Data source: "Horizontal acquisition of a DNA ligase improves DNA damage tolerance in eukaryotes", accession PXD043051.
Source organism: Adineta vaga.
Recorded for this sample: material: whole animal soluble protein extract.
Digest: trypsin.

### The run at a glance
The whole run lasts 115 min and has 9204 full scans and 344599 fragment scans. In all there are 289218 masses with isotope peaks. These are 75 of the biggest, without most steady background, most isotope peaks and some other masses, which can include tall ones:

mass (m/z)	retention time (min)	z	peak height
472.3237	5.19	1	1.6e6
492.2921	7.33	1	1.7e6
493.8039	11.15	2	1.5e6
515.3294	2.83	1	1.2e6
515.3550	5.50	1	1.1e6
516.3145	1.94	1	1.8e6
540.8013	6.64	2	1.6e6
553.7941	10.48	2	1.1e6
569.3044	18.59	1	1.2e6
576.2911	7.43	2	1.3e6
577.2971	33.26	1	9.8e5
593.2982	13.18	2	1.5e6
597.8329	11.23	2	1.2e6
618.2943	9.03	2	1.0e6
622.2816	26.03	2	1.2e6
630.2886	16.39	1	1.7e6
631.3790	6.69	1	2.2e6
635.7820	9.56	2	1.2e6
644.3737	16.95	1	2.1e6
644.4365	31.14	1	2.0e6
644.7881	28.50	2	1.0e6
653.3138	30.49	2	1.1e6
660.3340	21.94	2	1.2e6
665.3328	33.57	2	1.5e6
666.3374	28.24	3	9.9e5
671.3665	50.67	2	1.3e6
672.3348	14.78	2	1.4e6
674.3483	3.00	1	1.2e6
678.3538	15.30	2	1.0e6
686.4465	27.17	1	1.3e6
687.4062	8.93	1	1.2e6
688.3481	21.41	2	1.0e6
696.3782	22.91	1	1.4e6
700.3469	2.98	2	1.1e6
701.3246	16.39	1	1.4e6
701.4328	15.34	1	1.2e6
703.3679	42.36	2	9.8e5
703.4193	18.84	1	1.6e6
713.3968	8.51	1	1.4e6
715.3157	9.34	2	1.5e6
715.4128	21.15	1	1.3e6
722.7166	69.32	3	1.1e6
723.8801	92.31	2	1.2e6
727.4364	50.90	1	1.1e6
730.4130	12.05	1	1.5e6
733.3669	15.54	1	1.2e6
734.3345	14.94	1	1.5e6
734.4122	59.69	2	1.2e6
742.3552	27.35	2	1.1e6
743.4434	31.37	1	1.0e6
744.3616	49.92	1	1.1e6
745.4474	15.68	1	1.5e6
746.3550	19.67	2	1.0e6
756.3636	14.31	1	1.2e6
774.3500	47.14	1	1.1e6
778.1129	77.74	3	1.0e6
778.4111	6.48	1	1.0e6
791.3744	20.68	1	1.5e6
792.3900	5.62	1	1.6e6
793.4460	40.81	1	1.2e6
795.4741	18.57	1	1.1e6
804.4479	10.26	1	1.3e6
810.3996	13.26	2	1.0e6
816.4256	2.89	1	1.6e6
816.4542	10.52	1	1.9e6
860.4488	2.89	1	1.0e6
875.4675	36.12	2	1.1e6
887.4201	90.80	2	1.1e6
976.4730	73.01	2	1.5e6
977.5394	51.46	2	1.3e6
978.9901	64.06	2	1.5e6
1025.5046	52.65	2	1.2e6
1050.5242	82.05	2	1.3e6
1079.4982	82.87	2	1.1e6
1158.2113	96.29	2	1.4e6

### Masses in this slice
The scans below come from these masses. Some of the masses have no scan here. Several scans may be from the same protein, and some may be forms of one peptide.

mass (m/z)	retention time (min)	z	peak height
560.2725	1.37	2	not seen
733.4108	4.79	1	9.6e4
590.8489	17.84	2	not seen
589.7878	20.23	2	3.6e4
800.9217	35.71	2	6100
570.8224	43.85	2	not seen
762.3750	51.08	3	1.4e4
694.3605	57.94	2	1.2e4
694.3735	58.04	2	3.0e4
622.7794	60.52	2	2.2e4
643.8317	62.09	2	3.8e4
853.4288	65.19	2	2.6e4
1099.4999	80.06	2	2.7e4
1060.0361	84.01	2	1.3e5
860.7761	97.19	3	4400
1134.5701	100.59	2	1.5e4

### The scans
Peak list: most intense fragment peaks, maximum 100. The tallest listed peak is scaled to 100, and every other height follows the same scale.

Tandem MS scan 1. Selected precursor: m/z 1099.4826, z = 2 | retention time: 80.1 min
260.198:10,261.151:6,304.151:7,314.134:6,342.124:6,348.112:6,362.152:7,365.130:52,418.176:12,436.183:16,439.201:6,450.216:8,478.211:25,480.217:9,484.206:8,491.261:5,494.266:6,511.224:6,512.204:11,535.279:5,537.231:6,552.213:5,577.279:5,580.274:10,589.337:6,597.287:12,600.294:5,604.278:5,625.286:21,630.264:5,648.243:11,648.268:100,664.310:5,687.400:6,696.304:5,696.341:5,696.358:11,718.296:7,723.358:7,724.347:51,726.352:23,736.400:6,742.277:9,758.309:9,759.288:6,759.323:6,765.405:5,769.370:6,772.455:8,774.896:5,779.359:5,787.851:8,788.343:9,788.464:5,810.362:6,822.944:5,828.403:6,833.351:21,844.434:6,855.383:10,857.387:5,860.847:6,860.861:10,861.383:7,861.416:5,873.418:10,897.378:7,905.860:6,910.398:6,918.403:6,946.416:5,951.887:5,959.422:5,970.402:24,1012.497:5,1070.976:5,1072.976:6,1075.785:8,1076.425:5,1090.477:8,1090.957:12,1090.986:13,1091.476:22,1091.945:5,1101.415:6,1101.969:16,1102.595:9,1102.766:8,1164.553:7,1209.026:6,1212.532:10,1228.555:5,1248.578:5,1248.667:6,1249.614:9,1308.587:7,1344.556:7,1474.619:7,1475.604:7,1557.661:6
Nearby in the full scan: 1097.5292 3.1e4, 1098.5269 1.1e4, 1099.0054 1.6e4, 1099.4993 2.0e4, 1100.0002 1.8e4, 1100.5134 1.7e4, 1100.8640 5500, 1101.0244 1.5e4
Fragment annotation: b3+ (365.130), y3-H2O+ (418.176), y3+ (436.183), a4+ (450.216), b4+ (478.211), a5+ (597.287), b5+ (625.286), y5-H2O+ (630.264), y5+ (648.268), a6+ (696.358), b6+ (724.347), y6-H2O+ (758.309), y6-NH3+ (759.288), y7+ (833.351), b7+ (855.383), y14++ (860.861), b16++ (946.416), y8+ (970.402), y17++ (1070.976), precursor-H2O++ (1090.477), precursor-NH3++ (1090.957), precursor-H2O++ isotope (1090.986), y10+ (1212.532), b10+ (1228.555), y12+ (1474.619)
Likeliest peptide: GC[+57.0215]FIFVMMLEHGQPDEC[+57.0215]K
Match confidence: very strong

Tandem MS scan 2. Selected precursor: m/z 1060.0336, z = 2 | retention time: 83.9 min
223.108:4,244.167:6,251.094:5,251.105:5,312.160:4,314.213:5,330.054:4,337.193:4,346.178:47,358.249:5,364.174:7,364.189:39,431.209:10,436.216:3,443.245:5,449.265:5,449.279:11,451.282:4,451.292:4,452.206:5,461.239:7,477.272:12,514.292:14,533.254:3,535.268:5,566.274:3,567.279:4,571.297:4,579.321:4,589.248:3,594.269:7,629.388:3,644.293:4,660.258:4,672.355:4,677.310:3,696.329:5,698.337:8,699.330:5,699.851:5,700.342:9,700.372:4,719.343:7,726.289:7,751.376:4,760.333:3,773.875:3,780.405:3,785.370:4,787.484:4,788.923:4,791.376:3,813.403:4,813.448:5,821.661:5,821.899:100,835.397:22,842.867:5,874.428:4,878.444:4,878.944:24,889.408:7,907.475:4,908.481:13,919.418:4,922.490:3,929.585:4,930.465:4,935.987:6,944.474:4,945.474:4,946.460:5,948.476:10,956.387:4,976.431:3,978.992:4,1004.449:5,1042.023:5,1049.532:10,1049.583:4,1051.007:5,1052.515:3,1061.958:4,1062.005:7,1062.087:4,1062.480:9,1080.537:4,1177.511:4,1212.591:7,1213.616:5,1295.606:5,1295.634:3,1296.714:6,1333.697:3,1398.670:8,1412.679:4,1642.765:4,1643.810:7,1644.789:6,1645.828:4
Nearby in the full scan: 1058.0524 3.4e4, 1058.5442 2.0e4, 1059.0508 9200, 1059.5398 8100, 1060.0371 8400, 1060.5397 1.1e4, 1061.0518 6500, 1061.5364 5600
Fragment annotation: a2+ (223.108), b2+ (251.105), b3-H2O+ (346.178), b3+ (364.189), internal-PFW (431.209), a4+ (449.279), b4+ (477.272), y5+ (535.268), internal-PFWY (594.269), y6+ (698.337), y13++ (821.899), y7+ (835.397), y14++ (878.444), b7+ (907.475), y8-H2O+ (930.465), y8+ (948.476), y9+ (1049.532), b8-H2O+ (1052.515), y10+ (1212.591), y11+ (1398.670)
Likeliest peptide: YSLIPFWYTLHYEASTK
Match confidence: very strong

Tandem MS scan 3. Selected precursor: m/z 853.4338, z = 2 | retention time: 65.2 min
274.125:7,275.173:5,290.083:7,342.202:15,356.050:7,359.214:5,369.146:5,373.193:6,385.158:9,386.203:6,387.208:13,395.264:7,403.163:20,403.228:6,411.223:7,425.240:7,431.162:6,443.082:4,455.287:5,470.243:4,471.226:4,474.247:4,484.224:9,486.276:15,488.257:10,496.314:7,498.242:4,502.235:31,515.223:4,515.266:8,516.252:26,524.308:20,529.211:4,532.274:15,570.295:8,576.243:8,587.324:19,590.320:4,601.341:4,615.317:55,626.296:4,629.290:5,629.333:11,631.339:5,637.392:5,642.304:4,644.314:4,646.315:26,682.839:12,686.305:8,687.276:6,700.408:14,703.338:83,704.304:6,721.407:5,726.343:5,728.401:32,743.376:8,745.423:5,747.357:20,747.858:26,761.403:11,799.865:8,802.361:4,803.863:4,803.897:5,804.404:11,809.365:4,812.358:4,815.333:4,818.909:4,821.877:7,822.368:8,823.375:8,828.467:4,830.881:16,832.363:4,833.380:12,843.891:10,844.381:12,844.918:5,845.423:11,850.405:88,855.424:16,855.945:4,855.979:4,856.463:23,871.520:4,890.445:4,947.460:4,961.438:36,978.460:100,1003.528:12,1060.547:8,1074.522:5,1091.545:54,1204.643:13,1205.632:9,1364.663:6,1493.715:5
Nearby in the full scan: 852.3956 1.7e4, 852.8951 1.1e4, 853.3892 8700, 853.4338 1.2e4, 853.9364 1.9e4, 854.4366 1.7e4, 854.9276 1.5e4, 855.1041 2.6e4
Fragment annotation: y2+ (275.173), b3+ (342.202), y3-NH3+ (386.203), internal-C[+71.0371]LV (387.208), y3+ (403.228), a4+ (488.257), b4-H2O+ (498.242), internal-C[+71.0371]LVQ (515.266), b4+ (516.252), y4+ (532.274), a5+ (601.341), y5-NH3+ (629.290), b5+ (629.333), y5+ (646.315), y11++ (682.839), y6-NH3+ (686.305), a6+ (700.408), y6+ (703.338), b6+ (728.401), y12++ (747.357), y12++ isotope (747.858), y13++ (803.897), a7+ (828.467), y7-NH3+ (833.380), precursor-NH3++ (844.918), y7+ (850.405), b7+ (856.463), y8-NH3+ (961.438), y8+ (978.460), b8+ (1003.528), b9+ (1060.547), y11+ (1364.663), y12+ (1493.715)
Likeliest peptide: VLEC[+71.0371]LVQFGNEQQK
Match confidence: moderate

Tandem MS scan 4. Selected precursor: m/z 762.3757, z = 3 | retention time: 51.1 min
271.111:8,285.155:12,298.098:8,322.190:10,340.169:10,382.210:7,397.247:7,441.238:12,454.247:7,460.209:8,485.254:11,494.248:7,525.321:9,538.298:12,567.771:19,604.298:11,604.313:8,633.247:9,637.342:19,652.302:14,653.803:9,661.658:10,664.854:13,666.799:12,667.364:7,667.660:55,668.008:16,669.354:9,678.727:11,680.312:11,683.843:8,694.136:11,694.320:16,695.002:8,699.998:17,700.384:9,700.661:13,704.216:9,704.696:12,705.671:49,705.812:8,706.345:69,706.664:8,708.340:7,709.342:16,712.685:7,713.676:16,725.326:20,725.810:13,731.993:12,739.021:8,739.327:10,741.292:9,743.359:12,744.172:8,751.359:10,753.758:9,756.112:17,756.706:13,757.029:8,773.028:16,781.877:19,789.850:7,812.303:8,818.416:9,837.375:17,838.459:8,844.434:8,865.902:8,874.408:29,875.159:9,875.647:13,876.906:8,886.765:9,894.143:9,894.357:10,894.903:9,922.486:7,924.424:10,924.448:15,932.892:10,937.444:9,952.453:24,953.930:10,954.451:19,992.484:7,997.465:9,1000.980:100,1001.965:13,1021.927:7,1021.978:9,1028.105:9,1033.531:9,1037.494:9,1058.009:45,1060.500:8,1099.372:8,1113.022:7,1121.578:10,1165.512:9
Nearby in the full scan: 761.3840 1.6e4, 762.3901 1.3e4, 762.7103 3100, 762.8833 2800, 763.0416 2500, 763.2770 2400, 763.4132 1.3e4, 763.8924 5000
Fragment annotation: none made
Likeliest peptide: none found

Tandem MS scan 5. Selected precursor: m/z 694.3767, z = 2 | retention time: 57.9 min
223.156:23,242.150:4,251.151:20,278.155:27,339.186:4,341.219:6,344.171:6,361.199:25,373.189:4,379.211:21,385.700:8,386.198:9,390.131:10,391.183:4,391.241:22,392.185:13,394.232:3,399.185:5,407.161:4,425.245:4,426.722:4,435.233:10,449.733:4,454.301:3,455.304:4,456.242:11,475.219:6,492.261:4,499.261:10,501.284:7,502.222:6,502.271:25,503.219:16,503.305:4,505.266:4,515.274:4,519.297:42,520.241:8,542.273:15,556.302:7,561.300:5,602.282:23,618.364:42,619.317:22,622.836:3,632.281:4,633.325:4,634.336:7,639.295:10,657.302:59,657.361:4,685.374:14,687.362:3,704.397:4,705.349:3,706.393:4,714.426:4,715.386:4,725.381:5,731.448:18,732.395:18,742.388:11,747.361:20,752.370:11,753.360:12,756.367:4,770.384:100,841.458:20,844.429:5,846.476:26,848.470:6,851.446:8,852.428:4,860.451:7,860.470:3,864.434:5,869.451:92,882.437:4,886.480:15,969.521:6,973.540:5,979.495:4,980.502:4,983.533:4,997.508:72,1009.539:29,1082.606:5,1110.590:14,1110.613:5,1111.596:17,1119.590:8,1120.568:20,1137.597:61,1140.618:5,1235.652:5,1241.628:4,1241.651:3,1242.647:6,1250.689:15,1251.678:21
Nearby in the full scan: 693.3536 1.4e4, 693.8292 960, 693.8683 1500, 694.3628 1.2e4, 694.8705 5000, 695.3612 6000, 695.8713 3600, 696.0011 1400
Fragment annotation: a2+ (223.156), internal-LQ (242.150), b2+ (251.151), y2+ (278.155), internal-LVQ (341.219), b3-H2O+ (361.199), internal-QLM (373.189), b3+ (379.211), b6++ (385.700), y3+ (391.241), internal-YDL (392.185), b7-NH3++ (426.722), b7++ (435.233), internal-LVQL (454.301), b8++ (499.261), y4-H2O+ (501.284), y4-NH3+ (502.271), y8++ (505.266), y4+ (519.297), internal-LQYD (520.241), b4+ (542.273), y5+ (618.364), b5-H2O+ (639.295), b5+ (657.302), precursor-H2O++ (685.374), y6-NH3+ (714.426), y6+ (731.448), a6+ (742.388), b6-H2O+ (752.370), b6-NH3+ (753.360), b6+ (770.384), a7+ (841.458), y7+ (846.476), b7-H2O+ (851.446), b7-NH3+ (852.428), b7+ (869.451), a8+ (969.521), b8-H2O+ (979.495), b8-H2O+ isotope (980.502), b8+ (997.508), y8+ (1009.539), a9+ (1082.606), b9+ (1110.590), b9+ isotope (1111.596), y9-H2O+ (1119.590), y9-NH3+ (1120.568), y9+ (1137.597), b10+ (1241.628), y10+ (1250.689)
Likeliest peptide: HLQYDLVQLMK
Match confidence: very strong

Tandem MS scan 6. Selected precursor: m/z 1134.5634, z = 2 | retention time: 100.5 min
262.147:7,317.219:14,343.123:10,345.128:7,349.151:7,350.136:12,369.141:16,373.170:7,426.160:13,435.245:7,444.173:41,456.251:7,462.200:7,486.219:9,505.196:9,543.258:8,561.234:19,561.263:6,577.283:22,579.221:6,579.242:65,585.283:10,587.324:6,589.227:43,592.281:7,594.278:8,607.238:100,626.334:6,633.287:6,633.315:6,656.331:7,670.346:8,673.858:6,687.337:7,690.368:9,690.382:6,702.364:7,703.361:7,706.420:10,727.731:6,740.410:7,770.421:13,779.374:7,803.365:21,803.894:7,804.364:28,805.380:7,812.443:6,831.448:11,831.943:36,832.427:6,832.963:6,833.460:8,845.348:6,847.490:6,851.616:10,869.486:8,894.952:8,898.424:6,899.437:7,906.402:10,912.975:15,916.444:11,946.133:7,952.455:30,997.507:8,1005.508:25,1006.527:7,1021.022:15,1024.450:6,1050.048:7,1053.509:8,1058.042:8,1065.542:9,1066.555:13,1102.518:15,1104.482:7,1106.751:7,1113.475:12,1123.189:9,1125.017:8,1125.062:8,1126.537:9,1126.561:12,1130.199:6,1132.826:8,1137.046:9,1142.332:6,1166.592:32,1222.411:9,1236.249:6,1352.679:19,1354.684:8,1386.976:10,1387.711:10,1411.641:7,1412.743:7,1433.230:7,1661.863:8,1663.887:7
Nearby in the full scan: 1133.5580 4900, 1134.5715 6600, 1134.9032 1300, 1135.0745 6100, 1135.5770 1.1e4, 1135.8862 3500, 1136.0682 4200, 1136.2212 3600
Fragment annotation: none made
Likeliest peptide: no confident match

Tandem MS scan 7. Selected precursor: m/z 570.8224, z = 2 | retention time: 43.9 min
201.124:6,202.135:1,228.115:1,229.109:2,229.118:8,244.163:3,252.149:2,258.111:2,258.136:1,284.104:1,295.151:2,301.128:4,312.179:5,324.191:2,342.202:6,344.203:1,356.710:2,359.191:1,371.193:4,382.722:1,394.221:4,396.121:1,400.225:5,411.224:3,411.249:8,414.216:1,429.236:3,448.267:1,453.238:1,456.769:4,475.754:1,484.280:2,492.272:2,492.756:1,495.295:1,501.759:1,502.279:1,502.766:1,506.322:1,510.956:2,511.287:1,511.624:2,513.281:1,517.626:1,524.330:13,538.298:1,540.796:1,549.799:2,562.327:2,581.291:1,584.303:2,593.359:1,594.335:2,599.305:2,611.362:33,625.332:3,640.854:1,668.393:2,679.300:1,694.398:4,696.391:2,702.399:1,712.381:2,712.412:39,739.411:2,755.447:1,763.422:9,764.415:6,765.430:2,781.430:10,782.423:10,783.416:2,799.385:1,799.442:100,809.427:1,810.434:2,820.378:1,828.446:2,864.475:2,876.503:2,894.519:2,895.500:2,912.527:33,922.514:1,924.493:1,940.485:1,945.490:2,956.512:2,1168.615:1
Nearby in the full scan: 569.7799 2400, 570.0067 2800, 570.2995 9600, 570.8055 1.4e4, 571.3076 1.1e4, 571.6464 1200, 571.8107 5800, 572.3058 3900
Fragment annotation: a2+ (201.124), b2+ (229.118), y2-NH3+ (295.151), y2+ (312.179), b3-H2O+ (324.191), b3+ (342.202), y6++ (356.710), y3-NH3+ (394.221), y7++ (400.225), b4-H2O+ (411.224), y3+ (411.249), b4+ (429.236), y8++ (456.769), y4-H2O+ (506.322), y4+ (524.330), y5-H2O+ (593.359), y5-NH3+ (594.335), b6-H2O+ (599.305), y5+ (611.362), y6-H2O+ (694.398), b7-H2O+ (712.381), y6+ (712.412), y7-H2O+ (781.430), y7-NH3+ (782.423), y7+ (799.442), y8-H2O+ (894.519), y8-NH3+ (895.500), y8+ (912.527)
Likeliest peptide: DLLSTSIVHR
Match confidence: very strong

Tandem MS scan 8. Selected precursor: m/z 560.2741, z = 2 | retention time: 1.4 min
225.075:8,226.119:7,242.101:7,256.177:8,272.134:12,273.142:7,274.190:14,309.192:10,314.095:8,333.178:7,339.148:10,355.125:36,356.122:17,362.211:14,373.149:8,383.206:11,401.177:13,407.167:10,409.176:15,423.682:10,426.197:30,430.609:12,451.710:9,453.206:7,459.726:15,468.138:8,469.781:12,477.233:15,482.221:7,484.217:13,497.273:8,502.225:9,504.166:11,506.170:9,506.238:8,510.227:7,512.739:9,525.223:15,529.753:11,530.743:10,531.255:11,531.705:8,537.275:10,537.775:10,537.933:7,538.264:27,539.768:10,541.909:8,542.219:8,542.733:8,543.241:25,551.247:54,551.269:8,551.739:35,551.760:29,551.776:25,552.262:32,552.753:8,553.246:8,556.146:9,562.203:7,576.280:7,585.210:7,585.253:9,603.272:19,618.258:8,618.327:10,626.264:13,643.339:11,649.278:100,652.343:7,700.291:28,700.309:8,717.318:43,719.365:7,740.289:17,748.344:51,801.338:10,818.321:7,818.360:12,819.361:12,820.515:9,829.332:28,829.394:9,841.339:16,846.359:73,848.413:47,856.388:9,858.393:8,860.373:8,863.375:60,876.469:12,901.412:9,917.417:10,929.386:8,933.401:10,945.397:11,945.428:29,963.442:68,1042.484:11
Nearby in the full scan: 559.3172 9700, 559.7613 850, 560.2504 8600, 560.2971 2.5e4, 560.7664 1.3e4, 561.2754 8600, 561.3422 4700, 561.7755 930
Fragment annotation: y2-H2O+ (256.177), b2+ (272.134), y2+ (274.190), b3+ (401.177), b7++ (423.682), y8++ (482.221), b4-H2O+ (484.217), b4+ (502.225), precursor-H2O++ (551.269), precursor-NH3++ (551.760), precursor-NH3++ isotope (552.262), b5-H2O+ (585.253), b5+ (603.272), y5+ (618.327), b6-NH3+ (700.291), b6+ (717.318), y6+ (719.365), a7+ (818.360), a7+ isotope (819.361), b7-NH3+ (829.332), b7+ (846.359), y7+ (848.413), b8+ (945.428), y8+ (963.442)
Likeliest peptide: RDETTNEVR
Match confidence: very strong

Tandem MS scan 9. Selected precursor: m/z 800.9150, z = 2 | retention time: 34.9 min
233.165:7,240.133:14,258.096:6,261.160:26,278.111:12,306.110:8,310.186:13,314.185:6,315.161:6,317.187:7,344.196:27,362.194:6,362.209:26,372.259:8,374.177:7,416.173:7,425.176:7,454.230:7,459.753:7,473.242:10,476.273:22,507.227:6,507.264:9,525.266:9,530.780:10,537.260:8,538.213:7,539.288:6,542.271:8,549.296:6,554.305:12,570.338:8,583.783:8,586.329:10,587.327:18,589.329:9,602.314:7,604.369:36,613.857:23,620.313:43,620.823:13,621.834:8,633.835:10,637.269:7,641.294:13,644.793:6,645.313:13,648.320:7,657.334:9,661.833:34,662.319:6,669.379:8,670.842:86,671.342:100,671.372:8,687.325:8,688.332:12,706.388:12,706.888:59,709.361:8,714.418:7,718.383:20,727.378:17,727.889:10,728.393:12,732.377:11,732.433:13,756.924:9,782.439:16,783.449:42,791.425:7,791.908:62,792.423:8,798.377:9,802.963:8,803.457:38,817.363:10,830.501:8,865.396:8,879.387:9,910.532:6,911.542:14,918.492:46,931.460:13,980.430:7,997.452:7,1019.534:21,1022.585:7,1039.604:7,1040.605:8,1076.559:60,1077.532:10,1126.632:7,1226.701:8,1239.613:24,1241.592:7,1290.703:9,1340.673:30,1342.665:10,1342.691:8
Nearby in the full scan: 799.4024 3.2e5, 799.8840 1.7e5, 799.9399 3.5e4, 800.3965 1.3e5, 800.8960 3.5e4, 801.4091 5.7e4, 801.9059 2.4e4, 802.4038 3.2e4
Fragment annotation: a2+ (233.165), b2+ (261.160), b3-H2O+ (344.196), b3+ (362.209), y8++ (459.753), y4+ (476.273), b4-H2O+ (507.264), b4+ (525.266), y5+ (604.369), y11++ (620.313), y12-H2O++ (661.833), b12-H2O++ (662.319), y12++ (670.842), y12++ isotope (671.342), y6-H2O+ (714.418), y13-H2O++ (718.383), y13++ (727.378), y6+ (732.433), precursor-H2O++ (791.908), b7+ (798.377), y7+ (803.457), y8+ (918.492), b9-NH3+ (980.430), b9+ (997.452), y9+ (1019.534), y10+ (1076.559), y11+ (1239.613), y12+ (1340.673)
Likeliest peptide: FLTYGTDAQKDTIK
Match confidence: very strong

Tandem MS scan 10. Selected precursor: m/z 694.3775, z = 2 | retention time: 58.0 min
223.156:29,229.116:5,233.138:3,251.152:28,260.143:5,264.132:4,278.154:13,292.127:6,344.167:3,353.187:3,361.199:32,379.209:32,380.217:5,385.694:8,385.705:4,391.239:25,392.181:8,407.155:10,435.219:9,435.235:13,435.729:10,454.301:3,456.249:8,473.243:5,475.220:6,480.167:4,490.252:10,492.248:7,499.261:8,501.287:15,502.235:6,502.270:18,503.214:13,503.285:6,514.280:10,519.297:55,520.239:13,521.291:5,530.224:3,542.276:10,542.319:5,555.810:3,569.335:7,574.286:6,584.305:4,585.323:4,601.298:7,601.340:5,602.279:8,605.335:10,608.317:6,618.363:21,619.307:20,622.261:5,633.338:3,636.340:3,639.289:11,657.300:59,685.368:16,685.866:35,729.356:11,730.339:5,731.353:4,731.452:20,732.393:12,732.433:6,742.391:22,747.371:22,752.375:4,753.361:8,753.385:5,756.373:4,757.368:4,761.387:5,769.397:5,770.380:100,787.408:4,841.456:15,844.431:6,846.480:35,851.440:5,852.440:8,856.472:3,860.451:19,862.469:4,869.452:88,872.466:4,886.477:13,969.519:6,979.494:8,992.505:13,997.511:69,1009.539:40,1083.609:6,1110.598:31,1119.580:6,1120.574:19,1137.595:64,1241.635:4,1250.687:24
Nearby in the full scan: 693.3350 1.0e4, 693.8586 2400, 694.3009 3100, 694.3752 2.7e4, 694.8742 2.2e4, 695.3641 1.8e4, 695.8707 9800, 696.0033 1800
Same precursor as scan 5 and at about the same time. The peaks in common include scan 5's y3+, y4+, y5+, y6+, y7+, y8+, y9+ and y10+.
Fragment annotation: a2+ (223.156), b2-H2O+ (233.138), b2+ (251.152), y2-H2O+ (260.143), internal-QY-CO (264.132), y2+ (278.154), internal-QY (292.127), b3-H2O+ (361.199), b3+ (379.209), b6++ (385.694), y3+ (391.239), internal-YDL (392.181), internal-QYD (407.155), b7++ (435.235), internal-LVQL (454.301), internal-DLVQ (456.249), b8-H2O++ (490.252), b8++ (499.261), y4-H2O+ (501.287), y4-NH3+ (502.270), a4+ (514.280), y4+ (519.297), internal-LQYD (520.239), b4+ (542.276), b9++ (555.810), y5-NH3+ (601.340), y5+ (618.363), b5-H2O+ (639.289), b5+ (657.300), precursor-H2O++ (685.368), precursor-NH3++ (685.866), y6+ (731.452), a6+ (742.391), b6-H2O+ (752.375), b6-NH3+ (753.361), b6+ (770.380), a7+ (841.456), y7+ (846.480), b7-H2O+ (851.440), b7-NH3+ (852.440), b7+ (869.452), a8+ (969.519), b8-H2O+ (979.494), y8-NH3+ (992.505), b8+ (997.511), y8+ (1009.539), b9+ (1110.598), y9-H2O+ (1119.580), y9-NH3+ (1120.574), y9+ (1137.595), b10+ (1241.635), y10+ (1250.687)
Likeliest peptide: HLQYDLVQLMK
Match confidence: very strong

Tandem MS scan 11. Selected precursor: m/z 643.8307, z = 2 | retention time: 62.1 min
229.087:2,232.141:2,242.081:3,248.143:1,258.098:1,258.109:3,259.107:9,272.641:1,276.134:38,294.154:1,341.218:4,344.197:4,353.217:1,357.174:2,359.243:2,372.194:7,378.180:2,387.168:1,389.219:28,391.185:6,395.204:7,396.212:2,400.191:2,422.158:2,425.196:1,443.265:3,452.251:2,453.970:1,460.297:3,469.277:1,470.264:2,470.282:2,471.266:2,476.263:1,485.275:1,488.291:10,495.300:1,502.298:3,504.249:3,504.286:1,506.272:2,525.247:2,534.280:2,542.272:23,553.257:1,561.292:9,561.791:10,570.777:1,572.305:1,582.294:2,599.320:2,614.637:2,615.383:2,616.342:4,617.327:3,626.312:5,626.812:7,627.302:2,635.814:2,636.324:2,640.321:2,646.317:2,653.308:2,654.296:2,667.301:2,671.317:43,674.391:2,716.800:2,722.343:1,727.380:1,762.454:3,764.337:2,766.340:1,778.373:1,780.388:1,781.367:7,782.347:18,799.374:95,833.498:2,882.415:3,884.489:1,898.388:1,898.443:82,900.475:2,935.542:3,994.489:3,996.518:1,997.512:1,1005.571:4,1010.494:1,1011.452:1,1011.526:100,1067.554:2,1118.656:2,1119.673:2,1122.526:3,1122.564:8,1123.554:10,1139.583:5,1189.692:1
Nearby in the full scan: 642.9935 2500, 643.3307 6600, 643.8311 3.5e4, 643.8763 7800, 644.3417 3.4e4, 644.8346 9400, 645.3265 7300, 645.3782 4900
Fragment annotation: y2+ (232.141), a2+ (248.143), internal-QE (258.109), b2-NH3+ (259.107), b2+ (276.134), internal-QLV (341.218), b3-NH3+ (372.194), y3-NH3+ (378.180), b3+ (389.219), y6-H2O++ (391.185), y3+ (395.204), y6++ (400.191), internal-QLVQ (469.277), internal-LVQE (470.264), b4-H2O+ (470.282), b4-NH3+ (471.266), b4+ (488.291), internal-VQEF (504.249), y8++ (506.272), y4-NH3+ (525.247), y4+ (542.272), y9-H2O++ (561.292), y9-H2O++ isotope (561.791), b5-NH3+ (599.320), b5+ (616.342), y5-H2O+ (653.308), y5-NH3+ (654.296), y5+ (671.317), b6-H2O+ (727.380), y6-H2O+ (781.367), y6-NH3+ (782.347), y6+ (799.374), y7+ (898.443), y8+ (1011.526), y9-NH3+ (1122.564), y9+ (1139.583)
Likeliest peptide: FQLVQEFYGR
Match confidence: very strong

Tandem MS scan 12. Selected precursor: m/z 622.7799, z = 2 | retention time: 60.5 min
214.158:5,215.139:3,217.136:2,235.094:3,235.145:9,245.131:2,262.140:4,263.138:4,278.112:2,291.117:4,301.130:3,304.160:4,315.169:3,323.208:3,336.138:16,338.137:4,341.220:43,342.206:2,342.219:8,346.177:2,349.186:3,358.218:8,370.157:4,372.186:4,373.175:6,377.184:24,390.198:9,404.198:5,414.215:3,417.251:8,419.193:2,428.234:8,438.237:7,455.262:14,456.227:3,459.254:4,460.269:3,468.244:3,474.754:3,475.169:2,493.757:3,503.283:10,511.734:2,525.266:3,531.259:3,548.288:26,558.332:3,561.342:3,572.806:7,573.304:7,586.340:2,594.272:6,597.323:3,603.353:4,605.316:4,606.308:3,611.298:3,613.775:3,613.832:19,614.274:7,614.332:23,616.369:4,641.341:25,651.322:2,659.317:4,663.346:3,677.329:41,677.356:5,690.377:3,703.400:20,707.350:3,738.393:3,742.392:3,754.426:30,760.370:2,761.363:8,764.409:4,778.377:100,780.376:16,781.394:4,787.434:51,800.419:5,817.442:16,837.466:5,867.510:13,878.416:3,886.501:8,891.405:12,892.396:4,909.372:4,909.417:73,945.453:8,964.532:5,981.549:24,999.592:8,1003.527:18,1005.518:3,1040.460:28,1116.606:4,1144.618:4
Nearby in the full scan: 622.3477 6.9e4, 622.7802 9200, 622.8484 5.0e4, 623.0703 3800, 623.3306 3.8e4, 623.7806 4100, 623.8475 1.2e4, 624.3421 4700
Fragment annotation: y2+ (304.160), b3+ (336.138), y4-NH3+ (531.259), y4+ (548.288), y9++ (594.272), precursor-H2O++ (613.775), y5-H2O+ (659.317), y5+ (677.329), y6-H2O+ (760.370), y6+ (778.377), y7-H2O+ (891.405), y7-NH3+ (892.396), y7+ (909.417), y8+ (1040.460)
Likeliest peptide: GFMMTEMIER
Match confidence: very strong
Likely interfering peptide: VYNLLWNPPK/2 at m/z 622.35, with b2+ (263.138), y3+ (341.220), b3+ (377.184), y4+ (455.262), b5+ (603.353), y5+ (641.341), y6+ (754.426), y7+ (867.510), y8+ (981.549), y9+ (1144.618)

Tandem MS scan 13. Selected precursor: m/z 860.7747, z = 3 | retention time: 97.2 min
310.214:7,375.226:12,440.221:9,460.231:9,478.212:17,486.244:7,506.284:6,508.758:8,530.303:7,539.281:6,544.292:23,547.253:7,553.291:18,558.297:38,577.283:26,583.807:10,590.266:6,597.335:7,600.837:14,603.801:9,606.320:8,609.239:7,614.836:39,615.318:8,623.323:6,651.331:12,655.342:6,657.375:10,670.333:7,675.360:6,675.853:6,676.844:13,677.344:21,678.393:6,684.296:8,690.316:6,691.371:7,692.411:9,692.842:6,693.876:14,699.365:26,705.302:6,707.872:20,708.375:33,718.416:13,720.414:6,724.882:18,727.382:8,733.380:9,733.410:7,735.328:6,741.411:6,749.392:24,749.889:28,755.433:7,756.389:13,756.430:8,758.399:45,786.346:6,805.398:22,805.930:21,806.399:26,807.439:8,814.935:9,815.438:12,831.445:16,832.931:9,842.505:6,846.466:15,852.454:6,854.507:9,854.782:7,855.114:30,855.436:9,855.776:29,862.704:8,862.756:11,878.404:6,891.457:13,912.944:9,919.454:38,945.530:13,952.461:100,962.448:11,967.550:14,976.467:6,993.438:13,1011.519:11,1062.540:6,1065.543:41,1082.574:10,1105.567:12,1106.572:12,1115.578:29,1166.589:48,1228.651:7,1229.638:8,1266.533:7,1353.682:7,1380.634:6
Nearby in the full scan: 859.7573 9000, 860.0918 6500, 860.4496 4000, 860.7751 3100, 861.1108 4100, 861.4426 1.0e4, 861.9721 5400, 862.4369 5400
Fragment annotation: none made
Likeliest peptide: no reliable match

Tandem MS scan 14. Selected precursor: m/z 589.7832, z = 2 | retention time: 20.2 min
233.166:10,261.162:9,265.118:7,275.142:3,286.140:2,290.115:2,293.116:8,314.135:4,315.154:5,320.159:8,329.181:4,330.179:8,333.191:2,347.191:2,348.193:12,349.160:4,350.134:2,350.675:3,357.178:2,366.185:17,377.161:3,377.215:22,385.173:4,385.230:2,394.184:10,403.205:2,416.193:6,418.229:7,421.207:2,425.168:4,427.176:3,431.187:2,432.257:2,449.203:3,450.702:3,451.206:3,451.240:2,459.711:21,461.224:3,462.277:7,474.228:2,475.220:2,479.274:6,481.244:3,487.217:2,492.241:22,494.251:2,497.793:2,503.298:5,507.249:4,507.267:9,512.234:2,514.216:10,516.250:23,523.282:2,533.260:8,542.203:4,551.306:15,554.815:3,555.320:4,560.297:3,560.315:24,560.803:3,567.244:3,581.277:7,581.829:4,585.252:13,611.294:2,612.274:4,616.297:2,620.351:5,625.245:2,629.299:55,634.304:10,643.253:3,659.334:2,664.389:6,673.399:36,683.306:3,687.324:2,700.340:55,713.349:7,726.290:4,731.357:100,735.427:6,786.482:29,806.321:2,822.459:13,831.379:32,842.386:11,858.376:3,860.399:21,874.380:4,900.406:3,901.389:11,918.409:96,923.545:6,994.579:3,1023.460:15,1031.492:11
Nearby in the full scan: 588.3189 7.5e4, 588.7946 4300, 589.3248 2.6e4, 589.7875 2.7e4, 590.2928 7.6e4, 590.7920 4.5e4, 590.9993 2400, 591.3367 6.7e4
Fragment annotation: a2+ (233.166), b2+ (261.162), internal-SMA (290.115), y5++ (315.154), b3-H2O+ (330.179), b3+ (348.193), y6++ (350.675), y3+ (377.215), internal-LSMA (403.205), y7++ (416.193), internal-SMAH (427.176), y8-H2O++ (450.702), y8++ (459.711), b4-H2O+ (461.224), y4-H2O+ (474.228), y4-NH3+ (475.220), y4+ (492.241), y9-H2O++ (507.249), y9++ (516.250), precursor-NH3++ (581.277), y5-H2O+ (611.294), y5-NH3+ (612.274), y5+ (629.299), a6+ (659.334), y6-NH3+ (683.306), b6+ (687.324), y6+ (700.340), y7+ (831.379), y8-H2O+ (900.406), y8-NH3+ (901.389), y8+ (918.409), y9+ (1031.492)
Likeliest peptide: FLSMAHDTTR
Match confidence: very strong

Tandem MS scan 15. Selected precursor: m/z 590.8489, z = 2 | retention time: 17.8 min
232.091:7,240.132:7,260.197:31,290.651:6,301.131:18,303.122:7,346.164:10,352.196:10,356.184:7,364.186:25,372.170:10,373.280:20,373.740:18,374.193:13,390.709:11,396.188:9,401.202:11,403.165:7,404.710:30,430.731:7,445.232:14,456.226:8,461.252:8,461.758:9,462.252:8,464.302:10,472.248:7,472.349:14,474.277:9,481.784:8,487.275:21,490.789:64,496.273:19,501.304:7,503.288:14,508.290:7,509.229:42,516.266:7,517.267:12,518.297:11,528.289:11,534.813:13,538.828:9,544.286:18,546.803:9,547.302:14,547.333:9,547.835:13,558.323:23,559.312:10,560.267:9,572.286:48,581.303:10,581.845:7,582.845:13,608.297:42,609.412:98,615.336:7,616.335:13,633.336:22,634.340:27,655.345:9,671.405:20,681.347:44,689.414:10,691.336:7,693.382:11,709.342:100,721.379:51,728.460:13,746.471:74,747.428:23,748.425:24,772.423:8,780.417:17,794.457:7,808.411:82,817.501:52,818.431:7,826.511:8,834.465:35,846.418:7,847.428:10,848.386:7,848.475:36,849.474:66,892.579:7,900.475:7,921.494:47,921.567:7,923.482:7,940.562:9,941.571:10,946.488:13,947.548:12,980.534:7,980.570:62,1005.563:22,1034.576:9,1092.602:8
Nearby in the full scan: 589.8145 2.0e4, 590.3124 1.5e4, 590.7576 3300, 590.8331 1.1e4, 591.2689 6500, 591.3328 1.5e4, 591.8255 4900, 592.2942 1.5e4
Fragment annotation: y2+ (260.197), b6-H2O++ (346.164), b3+ (364.186), internal-YAH (372.170), y3+ (373.280), y6++ (373.740), internal-HHV (374.193), b7++ (404.710), internal-AHHV (445.232), b8++ (461.252), b8++ isotope (461.758), y4+ (472.349), internal-HHVI (487.275), y8++ (490.789), internal-YAHH (509.229), a5+ (544.286), y9++ (547.333), b5+ (572.286), precursor-H2O++ (581.845), y5+ (609.412), a6+ (681.347), b6-H2O+ (691.336), b6+ (709.342), y6+ (746.471), a7+ (780.417), b7+ (808.411), y7+ (817.501), b8+ (921.494), y8+ (980.570), b9+ (1034.576)
Likeliest peptide: SLYAHHVIIK
Match confidence: very strong

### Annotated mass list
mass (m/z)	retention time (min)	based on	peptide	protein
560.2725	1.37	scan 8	RDETTNEVR	PUM-HD domain-containing protein (A0A813NQU9)
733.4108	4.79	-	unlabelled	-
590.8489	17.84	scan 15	SLYAHHVIIK	PUM-HD domain-containing protein (A0A813NQU9)
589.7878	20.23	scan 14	FLSMAHDTTR	PUM-HD domain-containing protein (A0A813NQU9)
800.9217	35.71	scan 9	FLTYGTDAQKDTIK	PUM-HD domain-containing protein (A0A813NQU9)
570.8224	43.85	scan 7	DLLSTSIVHR	PUM-HD domain-containing protein (A0A813NQU9)
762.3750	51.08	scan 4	unlabelled	-
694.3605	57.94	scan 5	HLQYDLVQLMK	PUM-HD domain-containing protein (A0A813NQU9)
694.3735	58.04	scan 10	HLQYDLVQLMK	PUM-HD domain-containing protein (A0A813NQU9)
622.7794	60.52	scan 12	GFMMTEMIER	PUM-HD domain-containing protein (A0A813NQU9)
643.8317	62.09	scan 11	FQLVQEFYGR	PUM-HD domain-containing protein (A0A813NQU9)
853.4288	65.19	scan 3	VLEC[+71.0371]LVQFGNEQQK (uncertain)	PUM-HD domain-containing protein (A0A813NQU9), if the peptide is right
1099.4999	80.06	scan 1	GC[+57.0215]FIFVMMLEHGQPDEC[+57.0215]K	PUM-HD domain-containing protein (A0A813NQU9)
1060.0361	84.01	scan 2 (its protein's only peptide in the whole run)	YSLIPFWYTLHYEASTK	P-type domain-containing protein (A0A814C4N6) (rests on one peptide)
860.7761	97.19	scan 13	unlabelled	-
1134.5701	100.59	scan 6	unlabelled	-

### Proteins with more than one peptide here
- Scans 1, 5, 7, 8, 9, 10, 11, 12, 14 and 15: 9 peptides of PUM-HD domain-containing protein (EDS130_LOCUS1673, A0A813NQU9, Adineta ricciae). These scans cover residues 454-462, 479-488, 571-594, 628-637, 681-690, 813-823, 868-877 and 960-977 of its 1011 residues. Scan 3 may belong here too.